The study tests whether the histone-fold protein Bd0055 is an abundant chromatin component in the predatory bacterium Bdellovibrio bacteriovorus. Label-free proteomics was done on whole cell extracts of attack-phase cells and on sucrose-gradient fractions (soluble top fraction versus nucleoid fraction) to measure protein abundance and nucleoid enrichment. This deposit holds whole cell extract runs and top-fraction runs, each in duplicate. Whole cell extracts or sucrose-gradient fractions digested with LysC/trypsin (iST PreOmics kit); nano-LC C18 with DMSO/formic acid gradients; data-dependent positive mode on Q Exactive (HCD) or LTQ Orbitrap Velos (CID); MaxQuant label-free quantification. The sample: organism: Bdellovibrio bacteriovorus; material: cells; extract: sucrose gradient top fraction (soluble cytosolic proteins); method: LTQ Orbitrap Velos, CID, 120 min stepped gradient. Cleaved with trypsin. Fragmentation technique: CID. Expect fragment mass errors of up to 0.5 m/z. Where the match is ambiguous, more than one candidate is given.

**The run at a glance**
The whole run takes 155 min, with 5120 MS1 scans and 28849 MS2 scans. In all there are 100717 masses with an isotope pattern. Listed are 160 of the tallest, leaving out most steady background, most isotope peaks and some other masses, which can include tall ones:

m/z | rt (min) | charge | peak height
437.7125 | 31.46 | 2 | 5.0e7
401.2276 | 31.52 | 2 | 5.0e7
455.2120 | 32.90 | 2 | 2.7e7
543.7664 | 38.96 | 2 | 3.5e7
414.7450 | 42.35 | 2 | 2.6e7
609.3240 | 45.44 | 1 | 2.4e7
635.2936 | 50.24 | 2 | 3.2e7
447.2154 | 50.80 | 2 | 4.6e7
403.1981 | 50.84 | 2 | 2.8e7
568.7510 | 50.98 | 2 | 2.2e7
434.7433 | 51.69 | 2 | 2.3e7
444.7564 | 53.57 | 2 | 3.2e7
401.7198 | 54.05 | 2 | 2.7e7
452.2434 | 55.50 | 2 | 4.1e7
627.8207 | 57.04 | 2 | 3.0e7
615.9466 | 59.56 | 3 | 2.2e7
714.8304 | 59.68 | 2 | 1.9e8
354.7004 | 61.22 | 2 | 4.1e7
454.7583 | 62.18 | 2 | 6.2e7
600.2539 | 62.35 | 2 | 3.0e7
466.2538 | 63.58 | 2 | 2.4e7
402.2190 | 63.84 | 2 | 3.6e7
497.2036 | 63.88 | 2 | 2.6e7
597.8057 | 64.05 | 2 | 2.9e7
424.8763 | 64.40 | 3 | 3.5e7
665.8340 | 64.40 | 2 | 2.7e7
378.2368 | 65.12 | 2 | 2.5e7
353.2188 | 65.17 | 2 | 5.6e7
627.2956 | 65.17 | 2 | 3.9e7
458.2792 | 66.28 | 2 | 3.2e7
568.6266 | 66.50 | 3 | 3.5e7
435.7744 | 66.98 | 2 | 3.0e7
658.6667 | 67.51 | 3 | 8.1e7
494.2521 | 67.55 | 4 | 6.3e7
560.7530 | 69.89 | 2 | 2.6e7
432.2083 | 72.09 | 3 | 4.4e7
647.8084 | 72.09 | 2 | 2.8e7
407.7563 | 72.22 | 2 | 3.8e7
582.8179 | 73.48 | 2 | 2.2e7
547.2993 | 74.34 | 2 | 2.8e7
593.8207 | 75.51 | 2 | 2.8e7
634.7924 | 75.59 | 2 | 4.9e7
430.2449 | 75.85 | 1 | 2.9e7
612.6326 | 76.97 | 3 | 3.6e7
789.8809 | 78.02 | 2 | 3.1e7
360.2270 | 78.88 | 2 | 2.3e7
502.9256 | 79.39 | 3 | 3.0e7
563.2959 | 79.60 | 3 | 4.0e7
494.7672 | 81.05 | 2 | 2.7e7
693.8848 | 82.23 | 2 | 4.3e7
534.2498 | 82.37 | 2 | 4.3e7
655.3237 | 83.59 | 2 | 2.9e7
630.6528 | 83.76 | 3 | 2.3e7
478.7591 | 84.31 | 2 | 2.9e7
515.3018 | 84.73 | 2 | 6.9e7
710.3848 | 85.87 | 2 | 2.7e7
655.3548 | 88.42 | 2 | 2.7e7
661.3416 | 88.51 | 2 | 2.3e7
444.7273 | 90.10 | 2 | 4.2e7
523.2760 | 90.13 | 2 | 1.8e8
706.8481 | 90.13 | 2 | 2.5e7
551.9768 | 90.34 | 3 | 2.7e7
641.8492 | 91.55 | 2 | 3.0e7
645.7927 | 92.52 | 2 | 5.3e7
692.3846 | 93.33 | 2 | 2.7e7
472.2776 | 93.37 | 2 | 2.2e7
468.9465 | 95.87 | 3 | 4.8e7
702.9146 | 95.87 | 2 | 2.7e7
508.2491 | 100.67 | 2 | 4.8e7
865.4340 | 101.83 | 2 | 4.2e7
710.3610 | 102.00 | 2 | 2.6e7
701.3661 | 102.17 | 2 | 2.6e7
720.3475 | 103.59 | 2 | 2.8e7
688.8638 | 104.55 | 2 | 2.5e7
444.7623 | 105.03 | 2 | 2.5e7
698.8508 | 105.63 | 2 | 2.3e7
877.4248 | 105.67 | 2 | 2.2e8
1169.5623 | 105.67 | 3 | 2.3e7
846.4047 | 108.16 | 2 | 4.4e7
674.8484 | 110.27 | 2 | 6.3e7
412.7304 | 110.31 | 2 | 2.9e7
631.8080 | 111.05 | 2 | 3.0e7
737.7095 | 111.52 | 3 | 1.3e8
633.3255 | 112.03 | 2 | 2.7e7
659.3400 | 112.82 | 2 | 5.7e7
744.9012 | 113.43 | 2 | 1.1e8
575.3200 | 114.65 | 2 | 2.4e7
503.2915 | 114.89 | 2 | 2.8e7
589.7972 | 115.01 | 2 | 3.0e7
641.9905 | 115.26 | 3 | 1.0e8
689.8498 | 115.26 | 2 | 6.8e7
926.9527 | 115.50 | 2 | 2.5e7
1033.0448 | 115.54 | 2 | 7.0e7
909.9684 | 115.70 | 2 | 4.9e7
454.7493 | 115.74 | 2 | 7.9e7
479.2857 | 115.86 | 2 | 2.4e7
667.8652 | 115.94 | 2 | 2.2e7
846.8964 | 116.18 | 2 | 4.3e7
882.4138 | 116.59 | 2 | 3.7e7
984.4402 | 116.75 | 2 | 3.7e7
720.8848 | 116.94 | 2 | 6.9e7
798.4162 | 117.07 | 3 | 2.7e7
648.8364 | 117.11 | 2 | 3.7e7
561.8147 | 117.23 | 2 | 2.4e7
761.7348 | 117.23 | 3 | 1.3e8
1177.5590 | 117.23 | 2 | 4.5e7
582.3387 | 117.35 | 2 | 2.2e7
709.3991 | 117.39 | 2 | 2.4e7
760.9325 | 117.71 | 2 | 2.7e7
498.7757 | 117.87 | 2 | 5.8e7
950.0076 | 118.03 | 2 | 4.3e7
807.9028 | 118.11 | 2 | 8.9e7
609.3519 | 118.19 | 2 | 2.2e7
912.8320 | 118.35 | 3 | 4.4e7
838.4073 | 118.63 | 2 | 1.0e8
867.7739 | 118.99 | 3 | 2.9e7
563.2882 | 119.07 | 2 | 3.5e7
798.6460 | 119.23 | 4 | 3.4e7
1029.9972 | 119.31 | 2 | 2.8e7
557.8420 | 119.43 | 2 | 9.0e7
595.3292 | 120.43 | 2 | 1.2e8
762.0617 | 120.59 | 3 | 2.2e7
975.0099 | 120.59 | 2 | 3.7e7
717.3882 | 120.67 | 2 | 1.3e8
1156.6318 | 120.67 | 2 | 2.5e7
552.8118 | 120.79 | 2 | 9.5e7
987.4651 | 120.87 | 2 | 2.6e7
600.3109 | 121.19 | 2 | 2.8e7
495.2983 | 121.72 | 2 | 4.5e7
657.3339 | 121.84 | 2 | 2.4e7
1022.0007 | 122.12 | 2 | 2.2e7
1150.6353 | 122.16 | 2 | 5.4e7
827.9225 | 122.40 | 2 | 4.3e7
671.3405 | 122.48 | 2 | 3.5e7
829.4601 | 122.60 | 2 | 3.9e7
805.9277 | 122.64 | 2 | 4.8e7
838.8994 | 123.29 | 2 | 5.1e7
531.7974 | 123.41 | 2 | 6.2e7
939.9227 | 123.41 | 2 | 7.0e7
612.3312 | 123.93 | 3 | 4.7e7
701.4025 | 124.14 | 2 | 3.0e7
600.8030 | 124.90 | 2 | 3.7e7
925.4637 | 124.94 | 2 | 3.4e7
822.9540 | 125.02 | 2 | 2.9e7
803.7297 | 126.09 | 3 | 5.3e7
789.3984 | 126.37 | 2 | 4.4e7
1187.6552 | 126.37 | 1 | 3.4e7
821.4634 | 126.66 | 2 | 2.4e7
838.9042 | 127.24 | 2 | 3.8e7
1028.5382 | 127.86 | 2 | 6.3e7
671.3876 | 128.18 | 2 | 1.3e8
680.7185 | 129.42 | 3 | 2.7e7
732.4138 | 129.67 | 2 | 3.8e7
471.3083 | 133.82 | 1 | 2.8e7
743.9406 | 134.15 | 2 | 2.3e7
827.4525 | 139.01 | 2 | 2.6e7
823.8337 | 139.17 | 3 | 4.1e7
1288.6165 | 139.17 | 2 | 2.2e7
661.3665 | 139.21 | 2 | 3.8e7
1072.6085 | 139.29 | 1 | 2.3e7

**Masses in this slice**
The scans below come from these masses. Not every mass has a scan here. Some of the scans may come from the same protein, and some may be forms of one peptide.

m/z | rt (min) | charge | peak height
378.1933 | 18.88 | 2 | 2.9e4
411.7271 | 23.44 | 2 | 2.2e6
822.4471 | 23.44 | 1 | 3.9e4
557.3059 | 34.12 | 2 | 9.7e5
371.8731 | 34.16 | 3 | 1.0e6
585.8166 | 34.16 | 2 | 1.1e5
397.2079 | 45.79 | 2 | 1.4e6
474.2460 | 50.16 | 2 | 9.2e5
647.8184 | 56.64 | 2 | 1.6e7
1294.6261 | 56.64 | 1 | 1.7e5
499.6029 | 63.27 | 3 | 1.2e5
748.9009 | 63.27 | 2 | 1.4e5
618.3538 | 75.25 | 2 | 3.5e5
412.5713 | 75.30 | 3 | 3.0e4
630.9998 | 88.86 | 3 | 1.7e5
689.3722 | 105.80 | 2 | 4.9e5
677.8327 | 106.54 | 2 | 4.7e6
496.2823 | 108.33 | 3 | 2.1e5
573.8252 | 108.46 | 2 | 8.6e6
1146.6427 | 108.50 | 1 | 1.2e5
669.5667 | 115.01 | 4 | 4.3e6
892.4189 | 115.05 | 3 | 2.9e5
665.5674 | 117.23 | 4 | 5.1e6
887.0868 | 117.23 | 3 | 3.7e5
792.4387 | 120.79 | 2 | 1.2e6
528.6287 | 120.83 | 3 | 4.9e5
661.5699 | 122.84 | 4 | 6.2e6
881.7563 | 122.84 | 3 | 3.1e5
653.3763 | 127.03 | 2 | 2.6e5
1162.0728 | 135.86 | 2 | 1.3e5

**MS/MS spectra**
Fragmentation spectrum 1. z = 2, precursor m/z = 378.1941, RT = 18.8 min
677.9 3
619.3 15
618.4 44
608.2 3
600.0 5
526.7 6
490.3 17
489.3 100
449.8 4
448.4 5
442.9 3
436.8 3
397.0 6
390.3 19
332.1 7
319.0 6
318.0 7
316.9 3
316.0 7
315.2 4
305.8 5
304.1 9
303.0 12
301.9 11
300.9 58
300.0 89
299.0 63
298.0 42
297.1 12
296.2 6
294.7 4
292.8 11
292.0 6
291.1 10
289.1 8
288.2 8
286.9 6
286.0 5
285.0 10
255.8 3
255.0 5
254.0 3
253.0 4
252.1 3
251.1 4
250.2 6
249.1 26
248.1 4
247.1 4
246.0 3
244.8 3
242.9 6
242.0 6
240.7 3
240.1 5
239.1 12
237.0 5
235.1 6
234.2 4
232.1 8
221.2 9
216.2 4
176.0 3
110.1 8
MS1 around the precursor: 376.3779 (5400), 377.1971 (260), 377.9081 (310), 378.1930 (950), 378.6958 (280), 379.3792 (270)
Peak labels: 232.1 = y(2); 390.3 = y(4); 489.3 = y(5); 618.4 = y(6); 249.1 = b(2)-H2O; 239.1 = a(2); 490.3 = y(5) 13C; 619.3 = y(6) 13C
Proposed peptides: {"HEVASGR": 0.99}
From: Putative transcriptional regulator (Bd3465, Q6MHS5)

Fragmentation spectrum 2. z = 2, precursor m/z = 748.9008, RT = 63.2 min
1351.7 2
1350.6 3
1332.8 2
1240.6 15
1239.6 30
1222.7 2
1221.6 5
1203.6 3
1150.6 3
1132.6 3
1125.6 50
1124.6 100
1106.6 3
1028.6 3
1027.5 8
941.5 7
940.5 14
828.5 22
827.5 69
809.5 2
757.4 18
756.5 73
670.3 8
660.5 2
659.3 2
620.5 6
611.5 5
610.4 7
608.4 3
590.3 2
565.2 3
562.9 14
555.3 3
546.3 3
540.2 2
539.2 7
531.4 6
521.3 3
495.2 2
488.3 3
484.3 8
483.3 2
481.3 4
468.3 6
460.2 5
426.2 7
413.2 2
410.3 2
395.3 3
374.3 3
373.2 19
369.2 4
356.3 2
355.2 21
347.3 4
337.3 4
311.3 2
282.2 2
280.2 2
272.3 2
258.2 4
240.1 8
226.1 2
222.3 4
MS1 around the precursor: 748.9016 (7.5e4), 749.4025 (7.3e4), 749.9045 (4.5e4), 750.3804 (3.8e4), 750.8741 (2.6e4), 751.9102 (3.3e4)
Peak labels: 347.3 = y(3); 460.2 = y(4); 531.4 = y(5); 659.3 = y(6); 756.5 = y(7); 827.5 = y(8); 940.5 = y(9); 1027.5 = y(10); 1124.6 = y(11); 562.9 = y(11)^2; 1239.6 = y(12); 620.5 = y(12)^2; 373.2 = b(3); 670.3 = b(6); 1150.6 = b(11); 1350.6 = b(13); 809.5 = y(8)-H2O; 1106.6 = y(11)-H2O; 240.1 = b(2)-H2O; 355.2 = b(3)-H2O; 539.2 = b(5)-H2O; 1132.6 = b(11)-H2O; 1203.6 = b(12)-H2O; 1332.8 = b(13)-H2O; 374.3 = b(3) 13C; 757.4 = y(7) 13C; 828.5 = y(8) 13C; 941.5 = y(9) 13C; 1028.6 = y(10) 13C; 1125.6 = y(11) 13C; 1240.6 = y(12) 13C; 1351.7 = b(13) 13C
Proposed peptides: {"EKDPSLAPQALAEK": 0.99}
From: 7-methyl-GTP pyrophosphatase (Bd2448, Q6MKE8)

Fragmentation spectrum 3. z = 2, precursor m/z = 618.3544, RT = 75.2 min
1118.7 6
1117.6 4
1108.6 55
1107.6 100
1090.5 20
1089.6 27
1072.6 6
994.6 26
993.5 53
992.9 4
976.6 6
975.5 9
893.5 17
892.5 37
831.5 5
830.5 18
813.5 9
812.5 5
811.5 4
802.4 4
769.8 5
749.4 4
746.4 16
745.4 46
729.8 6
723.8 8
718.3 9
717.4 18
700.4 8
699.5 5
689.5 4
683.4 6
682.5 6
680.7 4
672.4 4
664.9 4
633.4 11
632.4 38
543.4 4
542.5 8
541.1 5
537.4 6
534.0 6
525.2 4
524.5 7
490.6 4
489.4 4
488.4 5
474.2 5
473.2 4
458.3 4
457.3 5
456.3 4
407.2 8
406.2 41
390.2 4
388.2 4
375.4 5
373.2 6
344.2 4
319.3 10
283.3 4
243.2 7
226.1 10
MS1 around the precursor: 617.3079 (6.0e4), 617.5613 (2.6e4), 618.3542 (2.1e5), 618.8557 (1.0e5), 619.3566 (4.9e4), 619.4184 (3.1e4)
Peak labels: 319.3 = y(3); 406.2 = y(4); 632.4 = y(6); 745.4 = y(7); 373.2 = y(7)^2; 892.5 = y(8); 993.5 = y(9); 1107.6 = y(10); 243.2 = b(2); 344.2 = b(3); 717.4 = b(6); 830.5 = b(7); 1089.6 = b(10); 388.2 = y(4)-H2O; 975.5 = y(9)-H2O; 226.1 = b(2)-NH3; 473.2 = b(4)-H2O; 474.2 = b(4)-NH3; 699.5 = b(6)-H2O; 700.4 = b(6)-NH3; 812.5 = b(7)-H2O; 813.5 = b(7)-NH3; 1072.6 = b(10)-NH3; 407.2 = y(4) 13C; 633.4 = y(6) 13C; 718.3 = b(6) 13C; 746.4 = y(7) 13C; 831.5 = b(7) 13C; 893.5 = y(8) 13C; 994.6 = y(9) 13C; 1108.6 = y(10) 13C
Proposed peptides: {"KNTFLIISGDK": 0.99}
From: Putative transcriptional regulator (Bd3465, Q6MHS5)

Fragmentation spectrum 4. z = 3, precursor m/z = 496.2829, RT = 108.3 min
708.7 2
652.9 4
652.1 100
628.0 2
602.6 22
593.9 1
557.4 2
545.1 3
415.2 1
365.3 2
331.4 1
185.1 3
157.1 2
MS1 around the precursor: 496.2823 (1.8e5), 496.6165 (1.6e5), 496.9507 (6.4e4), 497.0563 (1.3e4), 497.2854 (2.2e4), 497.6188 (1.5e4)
Peak labels: 557.4 = y(5); 545.1 = y(9)^2; 602.6 = y(10)^2; 652.1 = y(11)^2; 708.7 = y(12)^2; 185.1 = b(2); 157.1 = a(2)
Proposed peptides: {"ALVDC[Carbamidomethyl]VSK[Carbamidomethyl]IISPK": 0.70, "anything else": 0.30}
From: Putative transcriptional regulator (Bd3465, Q6MHS5), if the peptide is right

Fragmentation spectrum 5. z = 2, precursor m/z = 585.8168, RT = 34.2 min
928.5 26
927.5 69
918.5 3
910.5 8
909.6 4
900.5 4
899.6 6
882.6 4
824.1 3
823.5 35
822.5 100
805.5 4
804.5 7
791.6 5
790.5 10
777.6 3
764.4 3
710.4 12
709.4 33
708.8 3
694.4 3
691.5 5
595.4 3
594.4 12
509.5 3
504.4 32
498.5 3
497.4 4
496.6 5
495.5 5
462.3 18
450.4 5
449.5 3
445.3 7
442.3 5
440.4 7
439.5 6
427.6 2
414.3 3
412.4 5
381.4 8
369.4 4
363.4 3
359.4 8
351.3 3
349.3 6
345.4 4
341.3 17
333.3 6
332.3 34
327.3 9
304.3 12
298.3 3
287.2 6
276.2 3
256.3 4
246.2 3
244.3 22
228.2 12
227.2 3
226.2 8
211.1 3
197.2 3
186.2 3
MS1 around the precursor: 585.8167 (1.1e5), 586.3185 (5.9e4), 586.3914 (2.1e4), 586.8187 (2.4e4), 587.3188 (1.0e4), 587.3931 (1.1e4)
Peak labels: 244.3 = y(2); 381.4 = y(3); 594.4 = y(5); 709.4 = y(6); 822.5 = y(7); 504.4 = y(8)^2; 349.3 = b(2); 462.3 = b(3); 790.5 = b(6); 927.5 = b(7); 226.2 = y(2)-H2O; 804.5 = y(7)-H2O; 332.3 = b(2)-NH3; 445.3 = b(3)-NH3; 909.6 = b(7)-H2O; 910.5 = b(7)-NH3; 899.6 = a(7); 595.4 = y(5) 13C; 710.4 = y(6) 13C; 791.6 = b(6) 13C; 823.5 = y(7) 13C; 928.5 = b(7) 13C
Proposed peptides: {"YK[Carbamidomethyl]LDNVHPK": 0.75, "anything else": 0.25}
From: Putative transcriptional regulator (Bd3465, Q6MHS5), if the peptide is right

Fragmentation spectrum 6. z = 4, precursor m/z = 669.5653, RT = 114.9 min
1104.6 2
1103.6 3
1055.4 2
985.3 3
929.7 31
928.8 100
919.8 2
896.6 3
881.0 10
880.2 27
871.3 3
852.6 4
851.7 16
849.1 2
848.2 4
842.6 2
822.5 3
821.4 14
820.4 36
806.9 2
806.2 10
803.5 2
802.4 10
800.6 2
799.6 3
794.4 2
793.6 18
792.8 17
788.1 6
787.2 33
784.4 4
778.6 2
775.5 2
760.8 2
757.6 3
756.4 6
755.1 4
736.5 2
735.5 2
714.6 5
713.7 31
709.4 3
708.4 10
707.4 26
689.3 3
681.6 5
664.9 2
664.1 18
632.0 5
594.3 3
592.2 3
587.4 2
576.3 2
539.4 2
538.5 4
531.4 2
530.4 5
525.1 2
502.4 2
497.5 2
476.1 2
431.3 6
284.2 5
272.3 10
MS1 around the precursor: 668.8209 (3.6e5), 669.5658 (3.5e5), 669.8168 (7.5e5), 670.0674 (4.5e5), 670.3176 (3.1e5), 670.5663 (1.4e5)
Peak labels: 272.3 = y(2); 538.5 = y(4); 799.6 = y(6); 664.1 = y(11)^2; 713.7 = y(12)^2; 787.2 = y(13)^2; 851.7 = y(14)^2; 880.2 = y(15)^2; 928.8 = y(16)^2; 985.3 = y(17)^2; 594.3 = b(5); 707.4 = b(6); 820.4 = b(7); 1103.6 = b(10); 802.4 = b(7)-H2O or b(21)^3; 708.4 = b(6) 13C; 821.4 = b(7) 13C; 1104.6 = b(10) 13C
Proposed peptides: {"IM[Oxidation]FGEILPGEFVGEM[Oxidation]GHFNHEPR": 0.99}
From: Putative transcriptional regulator (Bd3465, Q6MHS5)

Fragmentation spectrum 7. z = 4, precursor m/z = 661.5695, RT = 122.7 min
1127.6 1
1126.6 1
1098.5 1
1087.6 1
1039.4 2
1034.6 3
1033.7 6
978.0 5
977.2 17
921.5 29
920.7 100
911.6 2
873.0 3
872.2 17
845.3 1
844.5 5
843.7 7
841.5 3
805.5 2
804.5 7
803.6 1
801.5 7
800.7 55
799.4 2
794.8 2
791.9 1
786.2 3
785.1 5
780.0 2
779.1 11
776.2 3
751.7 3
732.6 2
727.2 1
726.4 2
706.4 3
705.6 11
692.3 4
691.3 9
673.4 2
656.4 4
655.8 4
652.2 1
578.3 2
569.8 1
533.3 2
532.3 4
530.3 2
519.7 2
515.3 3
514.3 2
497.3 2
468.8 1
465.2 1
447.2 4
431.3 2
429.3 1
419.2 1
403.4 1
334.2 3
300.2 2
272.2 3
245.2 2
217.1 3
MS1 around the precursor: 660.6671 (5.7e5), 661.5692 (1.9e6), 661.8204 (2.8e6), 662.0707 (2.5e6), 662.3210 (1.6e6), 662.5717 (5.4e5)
Peak labels: 272.2 = y(2); 655.8 = y(11)^2; 705.6 = y(12)^2; 779.1 = y(13)^2; 843.7 = y(14)^2; 872.2 = y(15)^2; 920.7 = y(16)^2; 977.2 = y(17)^2; 1033.7 = y(18)^2; 800.7 = y(21)^3; 245.2 = b(2); 578.3 = b(5); 691.3 = b(6); 804.5 = b(7); 217.1 = a(2); 692.3 = b(6) 13C; 805.5 = b(7) 13C
Proposed peptides: {"IMFGEILPGEFVGEMGHFNHEPR": 0.99}
From: Putative transcriptional regulator (Bd3465, Q6MHS5)

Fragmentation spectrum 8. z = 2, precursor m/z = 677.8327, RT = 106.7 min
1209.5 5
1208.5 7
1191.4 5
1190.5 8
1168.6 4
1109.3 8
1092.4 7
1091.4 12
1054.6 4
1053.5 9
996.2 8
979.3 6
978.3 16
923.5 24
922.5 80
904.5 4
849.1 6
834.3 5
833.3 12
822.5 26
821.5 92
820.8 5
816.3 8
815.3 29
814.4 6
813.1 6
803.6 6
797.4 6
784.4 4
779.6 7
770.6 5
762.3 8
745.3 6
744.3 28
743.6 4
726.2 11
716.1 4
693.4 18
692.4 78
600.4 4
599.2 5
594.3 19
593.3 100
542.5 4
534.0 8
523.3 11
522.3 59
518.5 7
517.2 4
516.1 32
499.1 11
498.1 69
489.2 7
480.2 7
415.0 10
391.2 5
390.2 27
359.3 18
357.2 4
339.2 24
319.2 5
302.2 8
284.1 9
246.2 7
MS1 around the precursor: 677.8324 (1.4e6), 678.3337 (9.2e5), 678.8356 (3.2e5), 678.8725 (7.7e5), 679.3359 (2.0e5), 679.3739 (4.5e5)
Peak labels: 246.2 = y(2); 359.3 = y(3); 522.3 = y(4); 593.3 = y(5); 692.4 = y(6); 821.5 = y(7); 922.5 = y(8); 1053.5 = y(9); 1168.6 = y(10); 302.2 = b(3); 534.0 = b(5); 762.3 = b(7); 833.3 = b(8); 1208.5 = b(11); 904.5 = y(8)-H2O; 284.1 = b(3)-H2O; 415.0 = b(4)-H2O; 516.1 = b(5)-H2O; 744.3 = b(7)-H2O; 815.3 = b(8)-H2O; 978.3 = b(9)-H2O; 1091.4 = b(10)-H2O; 1190.5 = b(11)-H2O; 523.3 = y(4) 13C; 594.3 = y(5) 13C; 693.4 = y(6) 13C; 745.3 = b(7)-H2O 13C; 816.3 = b(8)-H2O 13C; 822.5 = y(7) 13C; 834.3 = b(8) 13C; 923.5 = y(8) 13C; 979.3 = b(9)-H2O 13C; 1054.6 = y(9) 13C; 1092.4 = b(10)-H2O 13C; 1191.4 = b(11)-H2O 13C; 1209.5 = b(11) 13C
Proposed peptides: {"EGDMTEVAYIVK": 0.99}
From: Putative transcriptional regulator (Bd3465, Q6MHS5)

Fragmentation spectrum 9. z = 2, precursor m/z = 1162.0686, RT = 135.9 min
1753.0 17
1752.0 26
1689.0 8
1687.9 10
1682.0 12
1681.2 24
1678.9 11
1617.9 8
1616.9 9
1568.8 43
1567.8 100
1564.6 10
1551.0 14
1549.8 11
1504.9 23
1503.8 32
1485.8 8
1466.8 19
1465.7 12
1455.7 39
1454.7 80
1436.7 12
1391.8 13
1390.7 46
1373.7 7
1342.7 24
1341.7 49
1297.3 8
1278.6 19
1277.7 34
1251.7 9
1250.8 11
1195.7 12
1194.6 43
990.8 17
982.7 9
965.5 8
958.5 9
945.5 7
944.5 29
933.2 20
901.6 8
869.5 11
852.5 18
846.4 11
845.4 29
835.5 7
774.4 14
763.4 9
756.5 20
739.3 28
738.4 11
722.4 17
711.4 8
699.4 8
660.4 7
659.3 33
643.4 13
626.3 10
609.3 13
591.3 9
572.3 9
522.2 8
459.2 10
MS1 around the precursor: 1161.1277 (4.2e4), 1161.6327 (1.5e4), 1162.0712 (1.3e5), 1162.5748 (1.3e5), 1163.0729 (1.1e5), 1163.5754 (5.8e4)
Peak labels: 522.2 = y(4); 659.3 = y(5); 774.4 = y(6); 845.4 = y(7); 944.5 = y(8); 1194.6 = y(10); 1341.7 = y(11); 1454.7 = y(12); 1567.8 = y(13); 1752.0 = y(15); 933.2 = y(16)^2; 990.8 = y(17)^2; 459.2 = b(4); 572.3 = b(5); 643.4 = b(6); 756.5 = b(7); 869.5 = b(8); 1549.8 = b(14); 901.6 = b(16)^2; 1436.7 = y(12)-H2O; 626.3 = b(6)-NH3; 738.4 = b(7)-H2O; 739.3 = b(7)-NH3; 852.5 = b(8)-NH3; 965.5 = b(9)-NH3; 660.4 = y(5) 13C; 846.4 = y(7) 13C; 945.5 = y(8) 13C; 1195.7 = y(10) 13C; 1342.7 = y(11) 13C; 1455.7 = y(12) 13C; 1551.0 = b(14) 13C; 1568.8 = y(13) 13C; 1753.0 = y(15) 13C
Proposed peptides: {"NNDDIAIIIM[Oxidation]SYVADHDIFK": 0.99}
From: Putative transcriptional regulator (Bd3465, Q6MHS5)

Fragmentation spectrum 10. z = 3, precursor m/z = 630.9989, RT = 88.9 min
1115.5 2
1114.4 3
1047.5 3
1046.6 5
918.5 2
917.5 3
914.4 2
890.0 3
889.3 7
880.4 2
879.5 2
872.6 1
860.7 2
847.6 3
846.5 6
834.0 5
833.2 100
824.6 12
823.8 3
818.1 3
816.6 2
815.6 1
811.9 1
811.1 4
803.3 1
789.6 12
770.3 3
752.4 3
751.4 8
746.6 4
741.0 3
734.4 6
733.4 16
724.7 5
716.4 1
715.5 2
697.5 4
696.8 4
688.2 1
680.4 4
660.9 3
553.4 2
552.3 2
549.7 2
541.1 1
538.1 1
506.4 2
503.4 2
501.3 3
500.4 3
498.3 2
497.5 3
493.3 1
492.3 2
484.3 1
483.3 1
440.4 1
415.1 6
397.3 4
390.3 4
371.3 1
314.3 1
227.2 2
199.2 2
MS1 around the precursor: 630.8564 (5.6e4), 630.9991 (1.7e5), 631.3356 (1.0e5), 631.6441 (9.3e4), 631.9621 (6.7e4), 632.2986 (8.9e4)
Peak labels: 552.3 = y(4); 680.4 = y(5); 751.4 = y(6); 497.5 = y(8)^2; 741.0 = y(12)^2; 789.6 = y(13)^2; 833.2 = y(14)^2; 227.2 = b(2); 733.4 = y(6)-H2O; 199.2 = a(2); 752.4 = y(6) 13C
Proposed peptides: {"IISPK[Carboxymethyl]VDSNQAQYELK": 0.70, "anything else": 0.30}
From: Putative transcriptional regulator (Bd3465, Q6MHS5), if the peptide is right

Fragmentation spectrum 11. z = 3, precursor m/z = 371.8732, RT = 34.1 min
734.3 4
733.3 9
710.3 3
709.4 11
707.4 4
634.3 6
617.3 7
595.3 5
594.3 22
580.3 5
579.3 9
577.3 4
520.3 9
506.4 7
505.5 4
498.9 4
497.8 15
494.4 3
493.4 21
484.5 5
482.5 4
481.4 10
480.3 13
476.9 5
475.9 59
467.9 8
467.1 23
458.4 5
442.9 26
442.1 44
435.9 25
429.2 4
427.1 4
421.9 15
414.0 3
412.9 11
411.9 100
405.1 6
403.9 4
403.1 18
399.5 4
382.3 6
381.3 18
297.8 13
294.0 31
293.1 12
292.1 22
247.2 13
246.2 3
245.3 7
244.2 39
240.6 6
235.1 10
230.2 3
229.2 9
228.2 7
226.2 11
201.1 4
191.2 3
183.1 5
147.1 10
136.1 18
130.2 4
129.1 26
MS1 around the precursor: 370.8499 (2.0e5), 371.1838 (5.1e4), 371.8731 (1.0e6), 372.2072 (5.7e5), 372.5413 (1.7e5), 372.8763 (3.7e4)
Peak labels: 147.1 = y(1); 244.2 = y(2); 381.3 = y(3); 191.2 = y(3)^2; 480.3 = y(4); 240.6 = y(4)^2; 594.3 = y(5); 297.8 = y(5)^2; 709.4 = y(6); 411.9 = y(7)^2; 475.9 = y(8)^2; 292.1 = b(2); 520.3 = b(4); 634.3 = b(5); 733.3 = b(6); 435.9 = b(7)^2; 129.1 = y(1)-H2O; 226.2 = y(2)-H2O; 617.3 = b(5)-NH3; 136.1 = imm. Y; 382.3 = y(3) 13C; 595.3 = y(5) 13C; 710.3 = y(6) 13C; 734.3 = b(6) 13C
Proposed peptides: {"YKLDNVHPK": 0.99}
From: Putative transcriptional regulator (Bd3465, Q6MHS5)

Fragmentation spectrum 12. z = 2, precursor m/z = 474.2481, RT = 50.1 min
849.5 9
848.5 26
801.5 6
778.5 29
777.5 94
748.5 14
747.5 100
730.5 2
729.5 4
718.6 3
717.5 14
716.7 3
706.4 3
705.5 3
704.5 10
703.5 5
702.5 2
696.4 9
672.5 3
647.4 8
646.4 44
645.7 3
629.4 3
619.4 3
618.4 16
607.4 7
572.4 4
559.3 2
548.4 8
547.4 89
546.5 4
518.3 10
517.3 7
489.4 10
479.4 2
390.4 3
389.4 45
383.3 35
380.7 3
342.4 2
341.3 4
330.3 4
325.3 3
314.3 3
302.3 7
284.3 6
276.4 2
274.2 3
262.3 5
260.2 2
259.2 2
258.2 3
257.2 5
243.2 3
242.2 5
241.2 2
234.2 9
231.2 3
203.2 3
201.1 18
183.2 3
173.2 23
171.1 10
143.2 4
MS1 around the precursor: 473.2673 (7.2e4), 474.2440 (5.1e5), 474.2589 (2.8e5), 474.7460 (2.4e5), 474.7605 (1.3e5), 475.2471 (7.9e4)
Peak labels: 276.4 = y(2); 518.3 = y(4); 646.4 = y(5); 777.5 = y(6); 848.5 = y(7); 171.1 = b(2); 302.3 = b(3); 559.3 = b(5); 672.5 = b(6); 801.5 = b(7); 629.4 = y(5)-NH3; 284.3 = b(3)-H2O; 143.2 = a(2); 274.2 = a(3); 389.4 = y(3) or y(6)^2; 647.4 = y(5) 13C; 778.5 = y(6) 13C; 849.5 = y(7) 13C
Proposed peptides: {"VAMQEIEK": 0.99}
From: Cytochrome-c oxidase fixP chain (fixP, Q6MK03)

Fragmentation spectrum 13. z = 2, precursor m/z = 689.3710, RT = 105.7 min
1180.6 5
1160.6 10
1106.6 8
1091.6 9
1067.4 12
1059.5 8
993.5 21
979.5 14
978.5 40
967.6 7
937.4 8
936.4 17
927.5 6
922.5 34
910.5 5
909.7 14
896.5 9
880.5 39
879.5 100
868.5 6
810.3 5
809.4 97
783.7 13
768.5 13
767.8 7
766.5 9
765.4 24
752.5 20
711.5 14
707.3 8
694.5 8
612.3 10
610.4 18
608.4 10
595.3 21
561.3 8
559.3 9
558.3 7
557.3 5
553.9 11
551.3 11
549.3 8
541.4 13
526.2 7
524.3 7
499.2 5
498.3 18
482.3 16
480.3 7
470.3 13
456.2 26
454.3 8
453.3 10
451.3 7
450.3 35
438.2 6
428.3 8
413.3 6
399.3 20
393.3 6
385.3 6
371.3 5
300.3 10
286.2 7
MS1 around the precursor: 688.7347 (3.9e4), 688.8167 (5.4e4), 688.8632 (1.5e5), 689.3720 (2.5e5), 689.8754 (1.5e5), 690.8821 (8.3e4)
Peak labels: 482.3 = y(4); 610.4 = y(5); 752.5 = y(7); 809.4 = y(8); 922.5 = y(9); 993.5 = y(10); 1106.6 = y(11); 553.9 = y(11)^2; 385.3 = b(4); 456.2 = b(5); 768.5 = b(9); 896.5 = b(10); 1059.5 = b(11); 1160.6 = b(12); 438.2 = b(5)-H2O; 551.3 = b(6)-H2O; 608.4 = b(7)-H2O; 879.5 = b(10)-NH3; 428.3 = a(5); 541.4 = a(6); 868.5 = a(10); 810.3 = y(8) 13C; 880.5 = b(10)-NH3 13C
Proposed peptides: {"DGVLALGAAQYTAK": 0.99}
From: Cytochrome-c oxidase fixP chain (fixP, Q6MK03)

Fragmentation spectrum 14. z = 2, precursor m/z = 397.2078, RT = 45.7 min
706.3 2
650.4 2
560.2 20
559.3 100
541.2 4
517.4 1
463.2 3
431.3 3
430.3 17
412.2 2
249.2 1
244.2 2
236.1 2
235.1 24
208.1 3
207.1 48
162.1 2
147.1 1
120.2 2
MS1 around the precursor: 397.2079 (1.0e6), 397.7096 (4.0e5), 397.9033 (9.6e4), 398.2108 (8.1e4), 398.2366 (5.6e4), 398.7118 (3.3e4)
Peak labels: 147.1 = y(1); 244.2 = y(2); 559.3 = y(5); 235.1 = b(2); 541.2 = y(5)-H2O; 207.1 = a(2); 560.2 = y(5) 13C
Proposed peptides: {"FSSDIPK": 0.40, "M[Oxidation]SDLLAK": 0.10, "YAIDPSK": 0.05, "anything else": 0.45}
From: Type IV methyl-directed restriction enzyme EcoKMcrB subunit (mcrB, P15005, Escherichia coli), if the peptide is right

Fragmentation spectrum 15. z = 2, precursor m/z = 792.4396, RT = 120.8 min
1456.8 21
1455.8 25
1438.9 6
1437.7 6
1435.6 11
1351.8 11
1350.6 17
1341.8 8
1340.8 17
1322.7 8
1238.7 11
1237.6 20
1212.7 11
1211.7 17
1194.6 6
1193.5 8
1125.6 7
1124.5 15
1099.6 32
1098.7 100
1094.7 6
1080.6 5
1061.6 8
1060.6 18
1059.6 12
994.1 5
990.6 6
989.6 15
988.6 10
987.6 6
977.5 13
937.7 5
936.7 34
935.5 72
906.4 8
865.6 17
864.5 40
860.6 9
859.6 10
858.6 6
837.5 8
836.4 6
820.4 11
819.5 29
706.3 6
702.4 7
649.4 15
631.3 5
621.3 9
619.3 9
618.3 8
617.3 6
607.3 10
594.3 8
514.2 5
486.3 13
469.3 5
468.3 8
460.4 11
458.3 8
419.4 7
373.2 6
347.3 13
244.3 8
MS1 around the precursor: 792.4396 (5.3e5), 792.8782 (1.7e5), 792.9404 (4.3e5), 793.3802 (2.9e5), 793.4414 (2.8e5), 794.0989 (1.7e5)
Peak labels: 347.3 = y(3); 460.4 = y(4); 607.3 = y(5); 864.5 = y(8); 935.5 = y(9); 1098.7 = y(10); 1211.7 = y(11); 1340.8 = y(12); 1455.8 = y(13); 244.3 = b(2); 373.2 = b(3); 486.3 = b(4); 649.4 = b(5); 819.5 = b(7); 906.4 = b(8); 977.5 = b(9); 1124.5 = b(10); 1237.6 = b(11); 619.3 = b(11)^2; 1350.6 = b(12); 1080.6 = y(10)-H2O; 468.3 = b(4)-H2O; 631.3 = b(5)-H2O; 702.4 = b(6)-H2O; 458.3 = a(4); 621.3 = a(5); 1322.7 = y(12)-H2O or a(12); 820.4 = b(7) 13C; 865.6 = y(8) 13C; 936.7 = y(9) 13C; 1099.6 = y(10) 13C; 1125.6 = b(10) 13C; 1212.7 = y(11) 13C; 1238.7 = b(11) 13C; 1341.8 = y(12) 13C; 1351.8 = b(12) 13C; 1456.8 = y(13) 13C
Proposed peptides: {"KDEIYAVSAFILSK": 0.99}
From: Cytochrome-c oxidase fixP chain (fixP, Q6MK03)

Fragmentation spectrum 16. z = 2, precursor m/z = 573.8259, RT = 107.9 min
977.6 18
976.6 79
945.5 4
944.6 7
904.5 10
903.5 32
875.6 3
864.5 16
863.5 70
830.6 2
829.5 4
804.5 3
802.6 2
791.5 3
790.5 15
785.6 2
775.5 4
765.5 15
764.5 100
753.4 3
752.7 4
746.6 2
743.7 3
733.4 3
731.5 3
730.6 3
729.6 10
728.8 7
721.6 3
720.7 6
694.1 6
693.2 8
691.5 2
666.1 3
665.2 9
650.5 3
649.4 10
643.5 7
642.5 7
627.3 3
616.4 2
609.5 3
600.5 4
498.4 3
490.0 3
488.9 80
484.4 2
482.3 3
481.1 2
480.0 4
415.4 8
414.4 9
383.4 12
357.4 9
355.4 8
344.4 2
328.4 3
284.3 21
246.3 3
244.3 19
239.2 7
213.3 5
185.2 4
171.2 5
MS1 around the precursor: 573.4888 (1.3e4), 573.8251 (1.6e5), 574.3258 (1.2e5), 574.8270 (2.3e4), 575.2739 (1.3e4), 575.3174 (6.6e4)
Peak labels: 244.3 = y(2); 357.4 = y(3); 649.4 = y(5); 764.5 = y(6); 863.5 = y(7); 976.6 = y(8); 488.9 = y(8)^2; 171.2 = b(2); 284.3 = b(3); 383.4 = b(4); 498.4 = b(5); 627.3 = b(6); 790.5 = b(7); 903.5 = b(8); 355.4 = a(4); 650.5 = y(5) 13C; 765.5 = y(6) 13C; 791.5 = b(7) 13C; 864.5 = y(7) 13C; 904.5 = b(8) 13C; 977.6 = y(8) 13C
Proposed peptides: {"AVLVDEYLPK": 0.99}
From: Putative transcriptional regulator (Bd3465, Q6MHS5)

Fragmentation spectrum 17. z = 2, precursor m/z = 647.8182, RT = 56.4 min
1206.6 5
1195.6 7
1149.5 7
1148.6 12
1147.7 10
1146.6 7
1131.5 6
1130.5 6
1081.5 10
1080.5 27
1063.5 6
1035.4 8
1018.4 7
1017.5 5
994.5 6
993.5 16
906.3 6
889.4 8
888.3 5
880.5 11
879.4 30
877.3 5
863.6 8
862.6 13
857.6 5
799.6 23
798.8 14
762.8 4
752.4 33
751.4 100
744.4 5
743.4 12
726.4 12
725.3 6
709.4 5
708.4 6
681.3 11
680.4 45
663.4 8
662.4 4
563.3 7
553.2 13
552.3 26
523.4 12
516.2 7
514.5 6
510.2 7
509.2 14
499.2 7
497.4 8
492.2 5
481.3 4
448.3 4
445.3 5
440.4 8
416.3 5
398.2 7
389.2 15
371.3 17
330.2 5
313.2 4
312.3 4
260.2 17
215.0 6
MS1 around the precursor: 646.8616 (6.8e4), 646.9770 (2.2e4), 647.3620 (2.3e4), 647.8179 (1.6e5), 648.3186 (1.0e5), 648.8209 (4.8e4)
Peak labels: 260.2 = y(2); 389.2 = y(3); 552.3 = y(4); 680.4 = y(5); 751.4 = y(6); 879.4 = y(7); 440.4 = y(7)^2; 993.5 = y(8); 497.4 = y(8)^2; 1080.5 = y(9); 1195.6 = y(10); 215.0 = b(2); 416.3 = b(4); 743.4 = b(7); 906.3 = b(8); 1035.4 = b(9); 1148.6 = b(10); 371.3 = y(3)-H2O; 662.4 = y(5)-H2O; 663.4 = y(5)-NH3; 1063.5 = y(9)-NH3; 398.2 = b(4)-H2O; 725.3 = b(7)-H2O; 888.3 = b(8)-H2O; 889.4 = b(8)-NH3; 1017.5 = b(9)-H2O; 1018.4 = b(9)-NH3; 1130.5 = b(10)-H2O; 1131.5 = b(10)-NH3; 516.2 = a(5); 681.3 = y(5) 13C; 744.4 = b(7) 13C; 752.4 = y(6) 13C; 880.5 = y(7) 13C; 994.5 = y(8) 13C; 1081.5 = y(9) 13C; 1149.5 = b(10) 13C
Proposed peptides: {"VDSNQAQYELK": 0.99}
From: Putative transcriptional regulator (Bd3465, Q6MHS5)

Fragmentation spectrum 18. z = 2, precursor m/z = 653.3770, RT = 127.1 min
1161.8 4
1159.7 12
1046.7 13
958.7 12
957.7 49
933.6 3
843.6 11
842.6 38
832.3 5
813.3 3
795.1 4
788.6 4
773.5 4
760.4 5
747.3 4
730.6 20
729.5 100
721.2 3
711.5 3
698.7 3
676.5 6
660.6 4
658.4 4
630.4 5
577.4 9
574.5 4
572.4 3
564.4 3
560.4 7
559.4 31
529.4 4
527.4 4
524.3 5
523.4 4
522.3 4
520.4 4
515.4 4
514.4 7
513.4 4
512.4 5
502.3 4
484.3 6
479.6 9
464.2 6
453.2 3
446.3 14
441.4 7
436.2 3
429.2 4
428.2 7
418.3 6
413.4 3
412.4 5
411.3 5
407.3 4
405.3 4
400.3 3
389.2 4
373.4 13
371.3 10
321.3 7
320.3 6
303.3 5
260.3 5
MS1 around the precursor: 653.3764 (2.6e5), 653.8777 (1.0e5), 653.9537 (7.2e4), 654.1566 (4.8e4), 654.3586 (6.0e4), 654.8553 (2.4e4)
Peak labels: 260.3 = y(2); 373.4 = y(3); 559.4 = y(4); 630.4 = y(5); 729.5 = y(6); 842.6 = y(7); 957.7 = y(8); 479.6 = y(8)^2; 1161.8 = y(10); 464.2 = b(5); 577.4 = b(6); 676.5 = b(7); 933.6 = b(9); 1046.7 = b(10); 1159.7 = b(11); 711.5 = y(6)-H2O; 446.3 = b(5)-H2O; 658.4 = b(7)-H2O; 321.3 = a(4); 436.2 = a(5); 560.4 = y(4) 13C; 730.6 = y(6) 13C; 843.6 = y(7) 13C; 958.7 = y(8) 13C
Proposed peptides: {"GSGFDIVAK[Carboxymethyl]ILK": 0.75, "anything else": 0.25}
From: Putative transcriptional regulator (Bd3465, Q6MHS5), if the peptide is right

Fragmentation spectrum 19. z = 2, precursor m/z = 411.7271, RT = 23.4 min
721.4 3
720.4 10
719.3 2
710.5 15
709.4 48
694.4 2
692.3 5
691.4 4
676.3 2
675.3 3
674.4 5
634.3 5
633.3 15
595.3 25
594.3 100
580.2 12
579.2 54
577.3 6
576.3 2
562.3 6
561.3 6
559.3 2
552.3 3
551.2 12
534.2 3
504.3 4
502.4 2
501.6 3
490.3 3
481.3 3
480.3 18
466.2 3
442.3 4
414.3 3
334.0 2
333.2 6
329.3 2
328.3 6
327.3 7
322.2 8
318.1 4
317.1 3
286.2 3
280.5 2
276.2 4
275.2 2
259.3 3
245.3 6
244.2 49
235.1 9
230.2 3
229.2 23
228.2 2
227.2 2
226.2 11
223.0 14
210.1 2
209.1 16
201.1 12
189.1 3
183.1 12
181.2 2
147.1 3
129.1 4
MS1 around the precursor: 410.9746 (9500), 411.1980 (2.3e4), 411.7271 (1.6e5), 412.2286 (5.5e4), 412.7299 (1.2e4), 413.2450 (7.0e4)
Relative to scan 11, this peptide measures about 291.16 Da lighter. Shared peaks include scan 11's y(1), y(2), y(4), y(5) and y(6). Moved by the same mass: that scan's b(4) to 229.2 (b(2) here), b(6) to 442.3 (b(4) here).
Peak labels: 147.1 = y(1); 244.2 = y(2); 480.3 = y(4); 594.3 = y(5); 709.4 = y(6); 229.2 = b(2); 442.3 = b(4); 579.2 = b(5); 129.1 = y(1)-H2O; 226.2 = y(2)-H2O; 576.3 = y(5)-H2O; 577.3 = y(5)-NH3; 691.4 = y(6)-H2O; 692.3 = y(6)-NH3; 561.3 = b(5)-H2O; 201.1 = a(2); 414.3 = a(4); 481.3 = y(4) 13C; 580.2 = b(5) 13C; 595.3 = y(5) 13C; 710.5 = y(6) 13C
Proposed peptides: {"LDNVHPK": 0.99}
From: Putative transcriptional regulator (Bd3465, Q6MHS5)

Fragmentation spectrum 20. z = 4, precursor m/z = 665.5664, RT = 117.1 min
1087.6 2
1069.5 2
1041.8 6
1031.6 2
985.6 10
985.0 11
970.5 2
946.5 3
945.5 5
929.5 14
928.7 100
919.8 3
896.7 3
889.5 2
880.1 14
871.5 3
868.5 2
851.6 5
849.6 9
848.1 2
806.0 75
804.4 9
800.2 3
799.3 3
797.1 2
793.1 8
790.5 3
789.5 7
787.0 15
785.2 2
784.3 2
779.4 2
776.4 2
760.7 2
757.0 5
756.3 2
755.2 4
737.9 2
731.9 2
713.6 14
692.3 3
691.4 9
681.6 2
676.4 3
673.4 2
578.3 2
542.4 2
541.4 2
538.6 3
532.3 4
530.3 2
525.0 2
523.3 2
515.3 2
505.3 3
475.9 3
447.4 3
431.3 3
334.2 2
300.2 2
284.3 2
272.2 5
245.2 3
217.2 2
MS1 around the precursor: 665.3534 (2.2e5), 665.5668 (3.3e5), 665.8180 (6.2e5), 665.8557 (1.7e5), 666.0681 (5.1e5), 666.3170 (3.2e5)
Against scan 6, the neutral mass is about 16.00 Da lighter. Recurring here: scan 6's y(2), y(6), y(12)^2, y(13)^2, y(14)^2, y(15)^2, y(16)^2 and y(17)^2. Shifted by that mass: that scan's b(5) to 578.3, b(6) to 691.4, b(7) to 804.4, b(10) to 1087.6.
Peak labels: 272.2 = y(2); 799.3 = y(6); 713.6 = y(12)^2; 787.0 = y(13)^2; 851.6 = y(14)^2; 880.1 = y(15)^2; 928.7 = y(16)^2; 985.0 = y(17)^2; 806.0 = y(21)^3; 849.6 = y(22)^3; 245.2 = b(2); 578.3 = b(5); 691.4 = b(6); 804.4 = b(7); 1087.6 = b(10); 431.3 = b(4)-H2O; 673.4 = b(6)-H2O; 217.2 = a(2); 692.3 = b(6) 13C
Proposed peptides: {"IMFGEILPGEFVGEM[Oxidation]GHFNHEPR": 0.99}
From: Putative transcriptional regulator (Bd3465, Q6MHS5)

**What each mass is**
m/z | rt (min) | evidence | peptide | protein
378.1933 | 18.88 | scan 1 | HEVASGR | Putative transcriptional regulator (Q6MHS5)
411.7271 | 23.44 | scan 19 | LDNVHPK | Putative transcriptional regulator (Q6MHS5)
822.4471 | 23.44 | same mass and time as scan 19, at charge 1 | LDNVHPK | Putative transcriptional regulator (Q6MHS5)
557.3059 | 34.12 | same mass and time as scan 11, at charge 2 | YKLDNVHPK | Putative transcriptional regulator (Q6MHS5)
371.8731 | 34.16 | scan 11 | YKLDNVHPK | Putative transcriptional regulator (Q6MHS5)
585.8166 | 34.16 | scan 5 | YK[Carbamidomethyl]LDNVHPK (uncertain) | Putative transcriptional regulator (Q6MHS5), if the peptide is right
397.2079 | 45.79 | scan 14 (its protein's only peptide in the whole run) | FSSDIPK (only a guess) | mcrB, if the peptide is right (rests on one peptide)
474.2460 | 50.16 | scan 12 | VAMQEIEK | fixP
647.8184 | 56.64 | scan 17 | VDSNQAQYELK | Putative transcriptional regulator (Q6MHS5)
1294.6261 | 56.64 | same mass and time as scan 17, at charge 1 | VDSNQAQYELK | Putative transcriptional regulator (Q6MHS5)
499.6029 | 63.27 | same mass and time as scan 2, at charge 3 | EKDPSLAPQALAEK | Bd2448
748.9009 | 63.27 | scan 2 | EKDPSLAPQALAEK | Bd2448
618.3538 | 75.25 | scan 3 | KNTFLIISGDK | Putative transcriptional regulator (Q6MHS5)
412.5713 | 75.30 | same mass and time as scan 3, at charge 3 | KNTFLIISGDK | Putative transcriptional regulator (Q6MHS5)
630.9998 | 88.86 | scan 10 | IISPK[Carboxymethyl]VDSNQAQYELK (uncertain) | Putative transcriptional regulator (Q6MHS5), if the peptide is right
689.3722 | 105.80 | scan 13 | DGVLALGAAQYTAK | fixP
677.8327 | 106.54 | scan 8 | EGDMTEVAYIVK | Putative transcriptional regulator (Q6MHS5)
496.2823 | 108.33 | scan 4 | ALVDC[Carbamidomethyl]VSK[Carbamidomethyl]IISPK (uncertain) | Putative transcriptional regulator (Q6MHS5), if the peptide is right
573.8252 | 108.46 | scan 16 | AVLVDEYLPK | Putative transcriptional regulator (Q6MHS5)
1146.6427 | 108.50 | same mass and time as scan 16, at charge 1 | AVLVDEYLPK | Putative transcriptional regulator (Q6MHS5)
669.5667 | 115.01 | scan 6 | IM[Oxidation]FGEILPGEFVGEM[Oxidation]GHFNHEPR | Putative transcriptional regulator (Q6MHS5)
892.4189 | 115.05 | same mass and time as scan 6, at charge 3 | IM[Oxidation]FGEILPGEFVGEM[Oxidation]GHFNHEPR | Putative transcriptional regulator (Q6MHS5)
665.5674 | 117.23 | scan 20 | IMFGEILPGEFVGEM[Oxidation]GHFNHEPR | Putative transcriptional regulator (Q6MHS5)
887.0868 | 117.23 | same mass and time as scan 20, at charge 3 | IMFGEILPGEFVGEM[Oxidation]GHFNHEPR | Putative transcriptional regulator (Q6MHS5)
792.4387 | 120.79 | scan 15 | KDEIYAVSAFILSK | fixP
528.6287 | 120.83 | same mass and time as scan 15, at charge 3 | KDEIYAVSAFILSK | fixP
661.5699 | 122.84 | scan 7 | IMFGEILPGEFVGEMGHFNHEPR | Putative transcriptional regulator (Q6MHS5)
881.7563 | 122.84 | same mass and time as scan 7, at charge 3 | IMFGEILPGEFVGEMGHFNHEPR | Putative transcriptional regulator (Q6MHS5)
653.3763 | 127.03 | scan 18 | GSGFDIVAK[Carboxymethyl]ILK (uncertain) | Putative transcriptional regulator (Q6MHS5), if the peptide is right
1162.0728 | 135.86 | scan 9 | NNDDIAIIIM[Oxidation]SYVADHDIFK | Putative transcriptional regulator (Q6MHS5)

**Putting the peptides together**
- Scans 1, 3, 6, 7, 8, 9, 11, 16, 17, 19 and 20: 9 peptides of Putative transcriptional regulator (Bd3465, Q6MHS5). These scans cover residues 8-18, 48-66, 81-107, 132-142, 153-164 and 180-202 of its 253 residues. Scans 4, 5, 10 and 18 may belong here too.
- Scans 12, 13 and 15: 3 peptides of Cytochrome-c oxidase fixP chain (fixP, Q6MK03). These scans cover residues 57-64, 88-101 and 155-168 of its 185 residues.